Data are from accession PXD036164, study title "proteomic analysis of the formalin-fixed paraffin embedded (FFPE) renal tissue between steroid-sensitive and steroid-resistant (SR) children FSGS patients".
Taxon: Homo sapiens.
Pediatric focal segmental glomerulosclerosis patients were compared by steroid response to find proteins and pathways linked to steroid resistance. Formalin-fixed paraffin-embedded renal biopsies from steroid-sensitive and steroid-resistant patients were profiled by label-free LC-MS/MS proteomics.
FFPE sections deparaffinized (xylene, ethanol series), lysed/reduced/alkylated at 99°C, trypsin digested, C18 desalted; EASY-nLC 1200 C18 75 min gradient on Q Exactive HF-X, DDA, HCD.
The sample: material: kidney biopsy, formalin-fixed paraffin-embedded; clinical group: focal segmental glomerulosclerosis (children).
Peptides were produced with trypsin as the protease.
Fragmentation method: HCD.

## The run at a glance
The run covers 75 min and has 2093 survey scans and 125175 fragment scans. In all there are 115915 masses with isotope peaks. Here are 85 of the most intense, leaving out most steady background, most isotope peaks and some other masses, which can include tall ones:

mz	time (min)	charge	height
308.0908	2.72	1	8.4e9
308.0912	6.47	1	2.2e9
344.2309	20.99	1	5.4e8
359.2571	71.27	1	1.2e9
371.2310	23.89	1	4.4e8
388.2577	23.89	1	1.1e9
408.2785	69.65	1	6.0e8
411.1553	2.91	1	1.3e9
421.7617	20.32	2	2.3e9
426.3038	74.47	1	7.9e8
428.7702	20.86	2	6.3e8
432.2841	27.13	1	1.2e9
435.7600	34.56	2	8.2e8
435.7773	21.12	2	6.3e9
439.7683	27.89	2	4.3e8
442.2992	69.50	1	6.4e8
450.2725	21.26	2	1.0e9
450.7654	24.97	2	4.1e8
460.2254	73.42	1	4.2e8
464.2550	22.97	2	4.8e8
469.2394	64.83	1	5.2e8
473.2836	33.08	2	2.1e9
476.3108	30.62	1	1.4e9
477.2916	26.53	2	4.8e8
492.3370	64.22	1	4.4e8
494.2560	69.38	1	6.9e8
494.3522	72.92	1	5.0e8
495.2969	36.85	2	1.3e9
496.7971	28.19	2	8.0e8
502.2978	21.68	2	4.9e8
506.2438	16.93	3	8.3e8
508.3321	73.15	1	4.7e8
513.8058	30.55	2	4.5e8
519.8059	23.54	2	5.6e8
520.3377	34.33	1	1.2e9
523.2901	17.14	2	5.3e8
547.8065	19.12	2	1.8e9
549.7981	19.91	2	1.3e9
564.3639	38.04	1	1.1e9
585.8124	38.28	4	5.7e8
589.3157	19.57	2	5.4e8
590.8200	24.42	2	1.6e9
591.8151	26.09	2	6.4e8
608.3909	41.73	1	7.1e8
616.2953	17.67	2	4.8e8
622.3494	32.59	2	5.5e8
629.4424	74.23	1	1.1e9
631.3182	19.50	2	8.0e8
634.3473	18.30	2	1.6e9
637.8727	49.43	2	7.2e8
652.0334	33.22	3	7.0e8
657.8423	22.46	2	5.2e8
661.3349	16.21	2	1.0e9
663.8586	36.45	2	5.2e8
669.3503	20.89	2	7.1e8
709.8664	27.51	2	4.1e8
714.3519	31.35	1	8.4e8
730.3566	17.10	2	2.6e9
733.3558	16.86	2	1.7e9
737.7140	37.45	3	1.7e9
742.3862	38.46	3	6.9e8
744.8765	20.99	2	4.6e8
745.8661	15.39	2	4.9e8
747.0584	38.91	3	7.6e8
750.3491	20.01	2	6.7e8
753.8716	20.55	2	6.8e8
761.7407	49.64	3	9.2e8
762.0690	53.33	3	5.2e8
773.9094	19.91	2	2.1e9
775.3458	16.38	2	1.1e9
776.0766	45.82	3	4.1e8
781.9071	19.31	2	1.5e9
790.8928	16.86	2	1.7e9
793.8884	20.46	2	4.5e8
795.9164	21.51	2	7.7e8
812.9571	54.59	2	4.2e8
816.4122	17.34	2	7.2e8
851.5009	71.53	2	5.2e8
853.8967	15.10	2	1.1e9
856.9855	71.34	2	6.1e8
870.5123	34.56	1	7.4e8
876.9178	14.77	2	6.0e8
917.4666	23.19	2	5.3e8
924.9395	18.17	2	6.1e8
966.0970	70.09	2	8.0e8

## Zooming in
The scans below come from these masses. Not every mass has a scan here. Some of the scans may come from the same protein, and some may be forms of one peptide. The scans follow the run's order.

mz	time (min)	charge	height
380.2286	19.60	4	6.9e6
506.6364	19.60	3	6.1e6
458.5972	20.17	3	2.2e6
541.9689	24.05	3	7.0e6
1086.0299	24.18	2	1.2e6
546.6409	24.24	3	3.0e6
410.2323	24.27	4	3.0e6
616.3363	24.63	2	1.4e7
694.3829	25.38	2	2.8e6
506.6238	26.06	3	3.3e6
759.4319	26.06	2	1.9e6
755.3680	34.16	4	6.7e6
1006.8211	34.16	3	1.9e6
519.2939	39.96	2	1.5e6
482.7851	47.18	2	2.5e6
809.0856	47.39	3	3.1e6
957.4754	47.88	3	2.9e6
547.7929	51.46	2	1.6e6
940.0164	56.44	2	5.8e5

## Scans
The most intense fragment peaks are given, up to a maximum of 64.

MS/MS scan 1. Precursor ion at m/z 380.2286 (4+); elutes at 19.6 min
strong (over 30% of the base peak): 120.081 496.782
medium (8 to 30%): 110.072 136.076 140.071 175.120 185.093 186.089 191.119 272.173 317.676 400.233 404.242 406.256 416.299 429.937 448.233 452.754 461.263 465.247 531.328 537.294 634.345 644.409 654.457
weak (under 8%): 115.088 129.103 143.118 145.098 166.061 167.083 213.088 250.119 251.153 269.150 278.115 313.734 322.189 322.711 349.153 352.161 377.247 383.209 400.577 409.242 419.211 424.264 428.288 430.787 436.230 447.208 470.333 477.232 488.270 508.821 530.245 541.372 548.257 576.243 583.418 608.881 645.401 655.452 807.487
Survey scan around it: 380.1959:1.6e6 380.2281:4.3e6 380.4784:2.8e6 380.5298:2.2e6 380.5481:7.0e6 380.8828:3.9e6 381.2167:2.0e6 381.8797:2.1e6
Peptide candidates: {"ETASLK[Dimethyl]LLPHQPR": 0.85, "none of these": 0.15}
Fragment annotation: 110.072 = imm. H, 175.120 = y1+, 213.088 = b2-H2O+, 269.150 = y4++, 272.173 = y2+, 317.676 = y5++, 377.247 = y9+++, 383.209 = y3-NH3+, 400.233 = y3+, 406.256 = y10+++, 428.288 = int(ASLK[Dimethyl]), 429.937 = y11+++, 470.333 = int(SLK[Dimethyl]L), 508.821 = y8++, 537.294 = y4+, 608.881 = y10++, 634.345 = y5+

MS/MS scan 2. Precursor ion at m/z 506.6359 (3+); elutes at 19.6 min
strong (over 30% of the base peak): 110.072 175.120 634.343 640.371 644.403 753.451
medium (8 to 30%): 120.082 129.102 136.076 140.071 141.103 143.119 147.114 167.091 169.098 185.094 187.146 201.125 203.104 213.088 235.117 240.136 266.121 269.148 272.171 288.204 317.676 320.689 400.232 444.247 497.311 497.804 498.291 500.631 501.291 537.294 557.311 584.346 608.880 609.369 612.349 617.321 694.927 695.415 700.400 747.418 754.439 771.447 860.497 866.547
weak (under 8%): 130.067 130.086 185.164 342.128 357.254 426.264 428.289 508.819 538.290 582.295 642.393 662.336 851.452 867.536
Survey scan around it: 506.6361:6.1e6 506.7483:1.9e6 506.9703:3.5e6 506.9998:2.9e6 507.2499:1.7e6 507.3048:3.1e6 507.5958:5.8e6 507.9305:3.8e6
Same neutral mass as scan 1, in a different charge state and at about the same time. The peaks in common include that scan's y2+, y3+, y4+, y4++, y5+, y5++, y8++ and y10++.
Peptide candidates: {"ETASLK[Dimethyl]LLPHQPR": 0.90}
Fragment annotation: 110.072 = imm. H, 175.120 = y1+, 201.125 = int(SL), 203.104 = a2+, 213.088 = b2-H2O+, 235.117 = int(PH), 269.148 = y4++, 272.171 = y2+, 317.676 = y5++, 320.689 = b6-H2O++, 400.232 = y3+, 428.289 = int(ASLK[Dimethyl]), 500.631 = prec-H2O+++, 508.819 = y8++, 537.294 = y4+, 608.880 = y10++, 617.321 = y5-NH3+, 634.343 = y5+, 640.371 = b6-H2O+, 644.403 = y11++, 694.927 = y12++, 747.418 = y6+, 753.451 = b7-H2O+, 754.439 = b7-NH3+, 771.447 = b7+, 860.497 = y7+, 866.547 = b8-H2O+

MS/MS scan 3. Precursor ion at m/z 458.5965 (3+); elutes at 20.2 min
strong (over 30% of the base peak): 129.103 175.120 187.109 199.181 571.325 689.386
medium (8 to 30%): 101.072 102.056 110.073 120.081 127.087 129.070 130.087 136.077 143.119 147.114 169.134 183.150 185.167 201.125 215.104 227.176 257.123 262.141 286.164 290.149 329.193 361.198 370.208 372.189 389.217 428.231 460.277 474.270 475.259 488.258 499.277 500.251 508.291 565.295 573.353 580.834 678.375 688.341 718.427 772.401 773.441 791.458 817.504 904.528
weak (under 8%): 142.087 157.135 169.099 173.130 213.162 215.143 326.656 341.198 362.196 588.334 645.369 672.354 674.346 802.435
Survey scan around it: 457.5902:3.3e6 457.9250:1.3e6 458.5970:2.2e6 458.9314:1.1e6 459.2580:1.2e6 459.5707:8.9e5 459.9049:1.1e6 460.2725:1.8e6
Peptide candidates: {"K[Methyl]GGDQTSLLVVDK": 0.35, "none of these": 0.65}
Fragment annotation: 101.072 = imm. Q, 129.103 = y1-H2O+, 130.087 = y1-NH3+, 147.114 = y1+, 262.141 = y2+, 372.189 = b4+, 460.277 = y4+, 500.251 = b5+, 573.353 = y5+

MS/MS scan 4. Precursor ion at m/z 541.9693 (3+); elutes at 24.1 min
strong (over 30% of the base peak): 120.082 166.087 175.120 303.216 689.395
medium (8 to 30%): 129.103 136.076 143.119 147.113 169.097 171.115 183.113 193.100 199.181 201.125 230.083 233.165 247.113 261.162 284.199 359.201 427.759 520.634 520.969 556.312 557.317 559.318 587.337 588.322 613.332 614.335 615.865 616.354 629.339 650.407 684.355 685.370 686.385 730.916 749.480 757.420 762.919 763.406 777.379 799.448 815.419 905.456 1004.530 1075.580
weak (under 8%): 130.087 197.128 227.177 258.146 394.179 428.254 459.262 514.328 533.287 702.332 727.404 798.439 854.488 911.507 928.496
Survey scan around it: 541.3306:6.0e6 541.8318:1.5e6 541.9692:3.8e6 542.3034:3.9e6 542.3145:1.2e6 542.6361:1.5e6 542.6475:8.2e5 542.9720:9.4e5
Peptide candidates: {"VM[Oxidation]FLLVDK[Methyl]ETDKR": 0.45, "VM[Oxidation]FLLVDKE[Methyl]TDKR": 0.15, "VM[Oxidation]FLLVDKETD[Methyl]KR": 0.15, "VM[Oxidation]FLLVD[Methyl]KETDKR": 0.15, "none of these": 0.10}
The site of the modification is ambiguous.
Fragment annotation (best match): 120.082 = imm. F, 175.120 = y1+, 183.113 = b2-CH4SO+, 247.113 = b2+, 303.216 = y2+, 394.179 = b3+, 520.634 = prec-CH4SO+++, 520.969 = prec-CH4SO+++ isotope, 559.318 = y9++, 615.865 = y10++, 689.395 = y11++, 730.916 = y12-CH4SO++, 762.919 = y12++, 905.456 = y7+, 1004.530 = y8+

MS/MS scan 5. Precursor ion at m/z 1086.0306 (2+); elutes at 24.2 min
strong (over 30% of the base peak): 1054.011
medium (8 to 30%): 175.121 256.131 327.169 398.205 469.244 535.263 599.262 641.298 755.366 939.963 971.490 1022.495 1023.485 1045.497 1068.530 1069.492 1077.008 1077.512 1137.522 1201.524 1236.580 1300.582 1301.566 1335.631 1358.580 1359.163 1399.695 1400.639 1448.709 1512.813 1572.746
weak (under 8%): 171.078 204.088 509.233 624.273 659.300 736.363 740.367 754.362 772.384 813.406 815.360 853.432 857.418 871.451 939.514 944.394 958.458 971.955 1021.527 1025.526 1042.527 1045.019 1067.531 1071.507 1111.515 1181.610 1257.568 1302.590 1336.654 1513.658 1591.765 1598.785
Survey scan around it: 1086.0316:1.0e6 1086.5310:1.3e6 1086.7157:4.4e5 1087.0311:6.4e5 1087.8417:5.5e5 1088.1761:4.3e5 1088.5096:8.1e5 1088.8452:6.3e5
Peptide candidates: unidentified

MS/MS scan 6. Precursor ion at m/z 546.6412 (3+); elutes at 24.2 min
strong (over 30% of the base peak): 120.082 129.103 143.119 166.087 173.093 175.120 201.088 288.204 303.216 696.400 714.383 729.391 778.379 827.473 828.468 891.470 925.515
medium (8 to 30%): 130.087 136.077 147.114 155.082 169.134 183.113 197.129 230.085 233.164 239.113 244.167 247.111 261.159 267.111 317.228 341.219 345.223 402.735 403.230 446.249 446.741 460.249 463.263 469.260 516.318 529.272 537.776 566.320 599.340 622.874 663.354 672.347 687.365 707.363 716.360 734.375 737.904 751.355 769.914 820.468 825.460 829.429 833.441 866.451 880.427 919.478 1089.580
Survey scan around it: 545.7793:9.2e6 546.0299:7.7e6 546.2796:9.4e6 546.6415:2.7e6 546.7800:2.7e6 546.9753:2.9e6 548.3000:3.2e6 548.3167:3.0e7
Peptide candidates: {"VM[Oxidation]FLLVDK[Dimethyl]ETDKR": 0.85, "none of these": 0.15}
Fragment annotation: 120.082 = imm. F, 175.120 = y1+, 183.113 = b2-CH4SO+, 247.111 = b2+, 303.216 = y2+, 402.735 = y6++, 460.249 = y7++, 566.320 = y9++, 622.874 = y10++, 696.400 = y11++, 769.914 = y12++, 919.478 = y7+

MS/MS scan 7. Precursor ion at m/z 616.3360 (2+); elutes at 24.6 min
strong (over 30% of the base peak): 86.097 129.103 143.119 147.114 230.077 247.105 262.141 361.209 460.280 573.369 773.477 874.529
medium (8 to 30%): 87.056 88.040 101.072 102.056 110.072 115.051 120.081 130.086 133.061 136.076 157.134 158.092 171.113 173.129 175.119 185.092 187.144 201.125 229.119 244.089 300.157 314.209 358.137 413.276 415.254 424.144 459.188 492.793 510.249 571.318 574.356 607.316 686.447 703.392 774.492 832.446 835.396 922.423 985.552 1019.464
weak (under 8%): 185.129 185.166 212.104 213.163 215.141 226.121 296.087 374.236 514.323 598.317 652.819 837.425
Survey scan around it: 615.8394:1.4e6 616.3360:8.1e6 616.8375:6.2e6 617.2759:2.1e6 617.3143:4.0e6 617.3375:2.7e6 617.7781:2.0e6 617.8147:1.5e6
Peptide candidates: {"GGDQTSLLVVDK": 0.99}
Fragment annotation: 86.097 = imm. L/I, 87.056 = a2+, 88.040 = imm. D, 101.072 = imm. Q, 115.051 = b2+, 129.103 = y1-H2O+, 130.086 = y1-NH3+, 147.114 = y1+, 173.129 = int(SL-CO), 185.166 = int(LV-CO), 201.125 = int(SL), 213.163 = int(LV), 230.077 = b3+, 262.141 = y2+, 314.209 = int(SLL), 358.137 = b4+, 361.209 = y3+, 413.276 = int(SLLV), 415.254 = int(TSLL), 459.188 = b5+, 460.280 = y4+, 492.793 = y9-H2O++, 573.369 = y5+, 686.447 = y6+, 773.477 = y7+, 874.529 = y8+, 985.552 = y9-NH3+

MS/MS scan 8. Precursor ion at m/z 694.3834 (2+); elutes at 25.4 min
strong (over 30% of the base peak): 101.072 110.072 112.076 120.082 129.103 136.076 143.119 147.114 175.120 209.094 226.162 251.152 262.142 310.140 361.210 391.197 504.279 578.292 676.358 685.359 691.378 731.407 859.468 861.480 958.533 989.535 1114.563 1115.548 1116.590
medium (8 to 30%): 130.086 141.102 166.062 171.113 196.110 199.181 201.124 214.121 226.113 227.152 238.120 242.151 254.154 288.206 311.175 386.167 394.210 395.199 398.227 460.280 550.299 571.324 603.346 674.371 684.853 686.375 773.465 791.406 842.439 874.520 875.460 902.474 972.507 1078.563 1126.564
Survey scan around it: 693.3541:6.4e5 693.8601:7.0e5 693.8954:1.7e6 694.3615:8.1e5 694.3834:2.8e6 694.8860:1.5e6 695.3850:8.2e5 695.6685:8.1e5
Relative to scan 7, the neutral mass is about 156.09 Da heavier. Recurring here: scan 7's y1+, y2+, y3+, y4+, y7+ and y8+. Moved by the same mass: scan 7's b3+ to 386.167 (b4+ here).
Peptide candidates: {"K[Formyl]GGDQTSLLVVDK": 0.90}
Fragment annotation: 101.072 = imm. Q, 129.103 = a1+, 130.086 = y1-NH3+, 147.114 = y1+, 196.110 = b2-H2O+, 214.121 = b2+, 262.142 = y2+, 361.210 = y3+, 386.167 = b4+, 460.280 = y4+, 550.299 = y10-H2O++, 685.359 = prec-H2O++, 773.465 = y7+, 874.520 = y8+

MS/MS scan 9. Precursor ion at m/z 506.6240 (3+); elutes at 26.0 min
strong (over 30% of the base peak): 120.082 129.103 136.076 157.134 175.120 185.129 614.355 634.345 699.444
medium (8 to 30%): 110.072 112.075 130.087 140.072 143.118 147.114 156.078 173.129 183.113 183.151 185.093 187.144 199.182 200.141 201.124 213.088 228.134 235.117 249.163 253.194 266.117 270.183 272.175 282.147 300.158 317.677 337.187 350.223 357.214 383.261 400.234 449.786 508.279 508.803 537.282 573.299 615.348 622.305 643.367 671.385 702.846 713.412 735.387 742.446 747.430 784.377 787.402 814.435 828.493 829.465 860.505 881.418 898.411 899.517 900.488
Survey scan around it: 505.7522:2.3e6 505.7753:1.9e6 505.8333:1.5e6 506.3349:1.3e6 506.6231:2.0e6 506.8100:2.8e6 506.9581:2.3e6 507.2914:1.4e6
Same neutral mass as scan 1, at another charge, but 6 min later. A modification may sit on another residue here, which would move the fragments between the two sites. The peaks in common include that scan's y1+, y2+, y3+, y4+, y5+ and y5++.
Peptide candidates: {"ETASLK[Formyl]LLPHQPR": 0.90}
Fragment annotation: 110.072 = imm. H, 175.120 = y1+, 213.088 = b2-H2O+, 272.175 = y2+, 317.677 = y5++, 357.214 = int(SLK[Formyl]), 400.234 = y3+, 508.803 = y8++, 537.282 = y4+, 634.345 = y5+, 747.430 = y6+, 860.505 = y7+

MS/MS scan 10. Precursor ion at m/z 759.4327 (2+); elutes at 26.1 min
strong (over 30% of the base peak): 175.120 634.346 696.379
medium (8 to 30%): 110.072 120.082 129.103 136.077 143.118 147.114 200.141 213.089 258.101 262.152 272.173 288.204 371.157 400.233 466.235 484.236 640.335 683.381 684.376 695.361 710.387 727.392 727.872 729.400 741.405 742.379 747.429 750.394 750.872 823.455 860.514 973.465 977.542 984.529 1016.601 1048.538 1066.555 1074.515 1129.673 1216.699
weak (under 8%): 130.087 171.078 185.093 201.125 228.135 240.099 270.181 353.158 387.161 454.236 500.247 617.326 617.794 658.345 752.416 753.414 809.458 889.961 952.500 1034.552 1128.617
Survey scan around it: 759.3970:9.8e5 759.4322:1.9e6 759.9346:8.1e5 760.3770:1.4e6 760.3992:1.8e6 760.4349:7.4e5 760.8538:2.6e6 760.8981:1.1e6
The same neutral mass as scan 9, in a different charge state and at about the same time. Shared peaks include that scan's y1+, y2+, y3+, y5+, y6+ and y7+.
Peptide candidates: {"ETASLK[Formyl]LLPHQPR": 0.90}
Fragment annotation: 110.072 = imm. H, 175.120 = y1+, 213.089 = b2-H2O+, 272.173 = y2+, 371.157 = b4-H2O+, 400.233 = y3+, 484.236 = b5-H2O+, 617.326 = y5-NH3+, 634.346 = y5+, 640.335 = b6-H2O+, 658.345 = b6+, 747.429 = y6+, 753.414 = b7-H2O+, 860.514 = y7+, 1016.601 = y8+, 1129.673 = y9+

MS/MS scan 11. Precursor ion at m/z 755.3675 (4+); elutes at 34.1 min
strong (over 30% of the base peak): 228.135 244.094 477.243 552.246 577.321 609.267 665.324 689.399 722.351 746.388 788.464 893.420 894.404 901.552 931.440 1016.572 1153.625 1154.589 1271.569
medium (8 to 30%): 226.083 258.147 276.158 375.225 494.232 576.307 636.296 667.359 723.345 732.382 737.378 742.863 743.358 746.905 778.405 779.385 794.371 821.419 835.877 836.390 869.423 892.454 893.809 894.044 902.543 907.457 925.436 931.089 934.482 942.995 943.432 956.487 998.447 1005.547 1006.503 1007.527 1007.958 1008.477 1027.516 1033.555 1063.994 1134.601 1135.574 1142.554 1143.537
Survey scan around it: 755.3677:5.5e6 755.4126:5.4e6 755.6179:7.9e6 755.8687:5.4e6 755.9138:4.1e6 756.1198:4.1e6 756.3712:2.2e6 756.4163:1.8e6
Peptide candidates: {"AGVLADDHLIEVN[Deamidated]GENVEDASHEEVVEK": 0.85, "none of these": 0.15}
Fragment annotation: 228.135 = b3+, 258.147 = y2-H2O+, 276.158 = y2+, 375.225 = y3+, 636.296 = y11++, 723.345 = y26++++, 732.382 = y6+, 742.863 = y13++, 743.358 = y13++ isotope, 779.385 = b8+, 835.877 = y15++, 869.423 = y7+, 892.454 = b9+, 893.420 = y24+++, 931.089 = y25+++, 956.487 = y8+, 998.447 = y18-H2O++, 1005.547 = b10+, 1027.516 = y9+, 1063.994 = y19++, 1134.601 = b11+, 1142.554 = y10+, 1271.569 = y11+

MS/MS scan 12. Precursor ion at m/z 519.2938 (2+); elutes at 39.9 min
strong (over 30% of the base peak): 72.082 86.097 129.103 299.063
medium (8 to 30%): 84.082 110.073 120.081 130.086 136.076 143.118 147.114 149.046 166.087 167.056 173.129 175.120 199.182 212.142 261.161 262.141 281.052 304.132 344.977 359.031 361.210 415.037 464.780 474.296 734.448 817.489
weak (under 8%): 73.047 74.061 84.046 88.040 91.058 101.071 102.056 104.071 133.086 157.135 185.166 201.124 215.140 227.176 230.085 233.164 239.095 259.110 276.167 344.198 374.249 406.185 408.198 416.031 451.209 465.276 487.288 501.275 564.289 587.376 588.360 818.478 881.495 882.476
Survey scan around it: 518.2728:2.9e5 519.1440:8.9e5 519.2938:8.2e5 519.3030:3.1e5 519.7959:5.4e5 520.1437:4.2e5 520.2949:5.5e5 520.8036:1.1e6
Peptide candidates: {"[Carbamidomethyl]-VM[Oxidation]FLLVDK": 0.90}
Fragment annotation: 72.082 = imm. V, 84.082 = imm. K-NH3, 86.097 = imm. L/I, 88.040 = imm. D, 120.081 = imm. F, 129.103 = a1+, 130.086 = y1-NH3+, 147.114 = y1+, 199.182 = int(LL-CO), 227.176 = int(LL), 233.164 = int(FL-CO), 261.161 = int(FL), 262.141 = y2+, 304.132 = b2+, 361.210 = y3+, 408.198 = int(M[Oxidation]FL), 451.209 = b3+, 474.296 = y4+, 487.288 = prec-CH4SO++, 564.289 = b4+, 587.376 = y5+, 734.448 = y6+, 817.489 = y7-CH4SO+, 881.495 = y7+

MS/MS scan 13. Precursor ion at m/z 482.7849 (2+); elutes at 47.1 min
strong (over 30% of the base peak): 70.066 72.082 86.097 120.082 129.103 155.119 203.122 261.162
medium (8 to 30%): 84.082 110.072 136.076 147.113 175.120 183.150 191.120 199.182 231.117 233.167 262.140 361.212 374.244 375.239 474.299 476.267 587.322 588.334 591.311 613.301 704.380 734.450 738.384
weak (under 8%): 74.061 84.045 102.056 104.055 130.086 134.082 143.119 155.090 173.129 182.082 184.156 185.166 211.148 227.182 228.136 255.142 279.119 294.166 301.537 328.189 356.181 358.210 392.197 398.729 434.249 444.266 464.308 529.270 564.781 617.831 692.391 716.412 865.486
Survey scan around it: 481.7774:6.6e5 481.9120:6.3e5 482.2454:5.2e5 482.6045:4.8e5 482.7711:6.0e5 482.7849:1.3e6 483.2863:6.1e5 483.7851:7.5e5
Against scan 12, the neutral mass is about 73.02 Da lighter. Recurring here: scan 12's y1+, y2+, y3+, y4+ and y6+. Moved by the same mass: that scan's b2+ to 231.117.
Peptide candidates: {"VMFLLVDK": 0.99}
Fragment annotation: 72.082 = imm. V, 84.082 = imm. K-NH3, 86.097 = imm. L/I, 104.055 = imm. M, 120.082 = imm. F, 129.103 = y1-H2O+, 130.086 = y1-NH3+, 147.113 = y1+, 203.122 = a2+, 231.117 = b2+, 233.167 = int(FL-CO), 261.162 = int(FL), 262.140 = y2+, 279.119 = int(MF), 328.189 = int(LVD), 361.212 = y3+, 374.244 = int(FLL), 474.299 = y4+, 734.450 = y6+, 865.486 = y7+

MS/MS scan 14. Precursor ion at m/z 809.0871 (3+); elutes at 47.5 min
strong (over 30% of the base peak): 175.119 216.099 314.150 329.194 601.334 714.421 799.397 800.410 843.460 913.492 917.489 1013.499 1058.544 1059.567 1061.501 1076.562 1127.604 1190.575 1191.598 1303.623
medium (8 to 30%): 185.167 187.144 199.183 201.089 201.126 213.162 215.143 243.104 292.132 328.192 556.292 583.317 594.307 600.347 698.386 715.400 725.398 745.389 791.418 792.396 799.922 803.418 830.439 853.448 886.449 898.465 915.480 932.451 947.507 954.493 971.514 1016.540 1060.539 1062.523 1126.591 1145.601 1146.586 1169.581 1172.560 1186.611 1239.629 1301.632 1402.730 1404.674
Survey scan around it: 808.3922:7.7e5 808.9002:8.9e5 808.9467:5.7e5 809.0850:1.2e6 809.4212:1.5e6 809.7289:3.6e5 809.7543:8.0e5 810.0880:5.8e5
Peptide candidates: {"LAHFSPFLYYQSQELPNGSVK": 0.99}
Fragment annotation: 556.292 = b5+, 583.317 = y6-H2O+, 601.334 = y6+, 714.421 = y7+, 800.410 = b7+, 843.460 = y8+, 913.492 = b8+, 954.493 = y9-NH3+, 971.514 = y9+, 1058.544 = y10+, 1076.562 = b9+, 1169.581 = y11-NH3+, 1186.611 = y11+, 1239.629 = b10+

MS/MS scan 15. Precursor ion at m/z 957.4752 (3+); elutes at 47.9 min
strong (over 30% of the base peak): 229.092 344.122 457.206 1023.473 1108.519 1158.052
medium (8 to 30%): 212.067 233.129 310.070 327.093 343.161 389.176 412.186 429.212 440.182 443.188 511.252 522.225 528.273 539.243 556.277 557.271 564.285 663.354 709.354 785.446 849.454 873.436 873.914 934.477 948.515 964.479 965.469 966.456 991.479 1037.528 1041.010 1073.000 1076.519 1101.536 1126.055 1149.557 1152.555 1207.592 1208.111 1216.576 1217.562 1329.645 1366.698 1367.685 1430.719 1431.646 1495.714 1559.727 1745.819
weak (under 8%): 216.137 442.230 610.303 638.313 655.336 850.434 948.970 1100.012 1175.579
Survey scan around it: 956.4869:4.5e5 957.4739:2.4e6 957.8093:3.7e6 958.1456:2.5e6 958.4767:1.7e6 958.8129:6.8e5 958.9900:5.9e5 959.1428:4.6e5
Peptide candidates: {"NNDLVVAVNGESVETLDHDSVVEM[Oxidation]IR": 0.99}
Fragment annotation: 212.067 = b2-NH3+, 229.092 = b2+, 327.093 = b3-NH3+, 343.161 = int(NDL), 344.122 = b3+, 429.212 = a4+, 440.182 = b4-NH3+, 442.230 = int(NDLV), 457.206 = b4+, 539.243 = b5-NH3+, 556.277 = b5+, 564.285 = y4+, 638.313 = b6-NH3+, 655.336 = b6+, 663.354 = y5+, 709.354 = b7-NH3+, 849.454 = y7+, 873.436 = y15++, 964.479 = y8+, 966.456 = y17++, 991.479 = y18-CH4SO++, 1023.473 = y18++, 1041.010 = y19-CH4SO++, 1073.000 = y19++, 1100.012 = y20-NH3++, 1101.536 = y9+, 1108.519 = y20++, 1149.557 = y21-NH3++, 1158.052 = y21++, 1207.592 = y22++, 1216.576 = y10+, 1329.645 = y11+, 1366.698 = y12-CH4SO+, 1430.719 = y12+, 1559.727 = y13+, 1745.819 = y15+

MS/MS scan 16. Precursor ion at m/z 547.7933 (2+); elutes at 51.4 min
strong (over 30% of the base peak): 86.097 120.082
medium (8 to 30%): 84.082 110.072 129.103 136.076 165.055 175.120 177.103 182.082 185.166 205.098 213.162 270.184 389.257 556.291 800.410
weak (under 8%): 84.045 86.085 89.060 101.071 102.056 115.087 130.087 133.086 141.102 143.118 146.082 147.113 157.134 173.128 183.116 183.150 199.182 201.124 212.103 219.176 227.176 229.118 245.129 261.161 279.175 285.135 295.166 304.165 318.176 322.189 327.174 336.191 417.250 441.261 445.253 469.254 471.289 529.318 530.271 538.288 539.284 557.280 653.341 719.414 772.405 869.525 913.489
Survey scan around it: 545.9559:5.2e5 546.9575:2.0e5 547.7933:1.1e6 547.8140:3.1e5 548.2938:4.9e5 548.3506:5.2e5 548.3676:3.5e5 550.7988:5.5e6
Relative to scan 14, this peptide measures about 1330.67 Da lighter. Recurring here: that scan's b5+, b7+ and b8+.
Peptide candidates: {"LAHFSPFLY": 0.99}
Fragment annotation: 86.097 = imm. L/I, 110.072 = imm. H, 120.082 = imm. F, 136.076 = imm. Y, 157.134 = a2+, 182.082 = y1+, 245.129 = int(PF), 261.161 = int(FL), 285.135 = int(HF), 295.166 = y2+, 322.189 = b3+, 327.174 = b6++, 441.261 = a4+, 469.254 = b4+, 538.288 = b5-H2O+, 539.284 = y4+, 556.291 = b5+, 653.341 = b6+, 800.410 = b7+, 913.489 = b8+

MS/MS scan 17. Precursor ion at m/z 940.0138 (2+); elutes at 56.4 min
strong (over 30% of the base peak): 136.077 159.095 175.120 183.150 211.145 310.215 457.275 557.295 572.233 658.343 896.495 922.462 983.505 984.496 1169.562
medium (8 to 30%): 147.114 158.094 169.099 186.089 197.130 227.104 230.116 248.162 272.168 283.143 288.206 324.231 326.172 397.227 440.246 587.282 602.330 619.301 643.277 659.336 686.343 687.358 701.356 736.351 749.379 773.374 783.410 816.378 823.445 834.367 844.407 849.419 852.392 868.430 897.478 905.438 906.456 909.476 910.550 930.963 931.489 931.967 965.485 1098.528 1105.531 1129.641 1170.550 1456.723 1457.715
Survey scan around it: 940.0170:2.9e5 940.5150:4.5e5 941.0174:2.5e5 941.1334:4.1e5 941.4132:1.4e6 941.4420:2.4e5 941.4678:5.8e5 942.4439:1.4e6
Peptide candidates: not identified

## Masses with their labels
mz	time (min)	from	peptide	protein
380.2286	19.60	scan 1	ETASLK[Dimethyl]LLPHQPR	PDZK1 (or a close relative)
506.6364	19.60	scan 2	ETASLK[Dimethyl]LLPHQPR	PDZK1 (or a close relative)
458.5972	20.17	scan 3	K[Methyl]GGDQTSLLVVDK (only a guess)	PDZK1 (or a close relative), if the peptide is right
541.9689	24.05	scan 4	VM[Oxidation]FLLVDK[Methyl]ETDKR (site uncertain)	PDZK1 (or a close relative)
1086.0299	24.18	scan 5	unlabelled	-
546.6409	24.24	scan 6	VM[Oxidation]FLLVDK[Dimethyl]ETDKR	PDZK1 (or a close relative)
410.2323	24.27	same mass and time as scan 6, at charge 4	VM[Oxidation]FLLVDK[Dimethyl]ETDKR	PDZK1 (or a close relative)
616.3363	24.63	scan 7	GGDQTSLLVVDK	PDZK1 (or a close relative)
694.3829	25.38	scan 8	K[Formyl]GGDQTSLLVVDK	PDZK1 (or a close relative)
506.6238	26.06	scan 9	ETASLK[Formyl]LLPHQPR	PDZK1 (or a close relative)
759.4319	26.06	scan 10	ETASLK[Formyl]LLPHQPR	PDZK1 (or a close relative)
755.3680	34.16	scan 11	AGVLADDHLIEVN[Deamidated]GENVEDASHEEVVEK	PDZK1 (or a close relative)
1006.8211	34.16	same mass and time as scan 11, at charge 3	AGVLADDHLIEVN[Deamidated]GENVEDASHEEVVEK	PDZK1 (or a close relative)
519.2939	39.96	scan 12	[Carbamidomethyl]-VM[Oxidation]FLLVDK	PDZK1 (or a close relative)
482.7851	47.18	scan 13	VMFLLVDK	PDZK1 (or a close relative)
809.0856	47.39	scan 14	LAHFSPFLYYQSQELPNGSVK	PDZK1 (or a close relative)
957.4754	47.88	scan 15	NNDLVVAVNGESVETLDHDSVVEM[Oxidation]IR	PDZK1 (or a close relative)
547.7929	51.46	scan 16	LAHFSPFLY	PDZK1 (or a close relative)
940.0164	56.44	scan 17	unlabelled	-

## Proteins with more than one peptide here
- Scans 1, 2, 4, 6, 7, 8, 9, 10, 11, 12, 13, 14, 15 and 16: 9 peptides of Na(+)/H(+) exchange regulatory cofactor NHE-RF3 (PDZK1, Q5T2W1). These scans cover residues 172-199, 207-219, 230-242, 284-322 and 330-350 of its 519 residues. Each could also come from a close relative. Scan 3 may belong here too.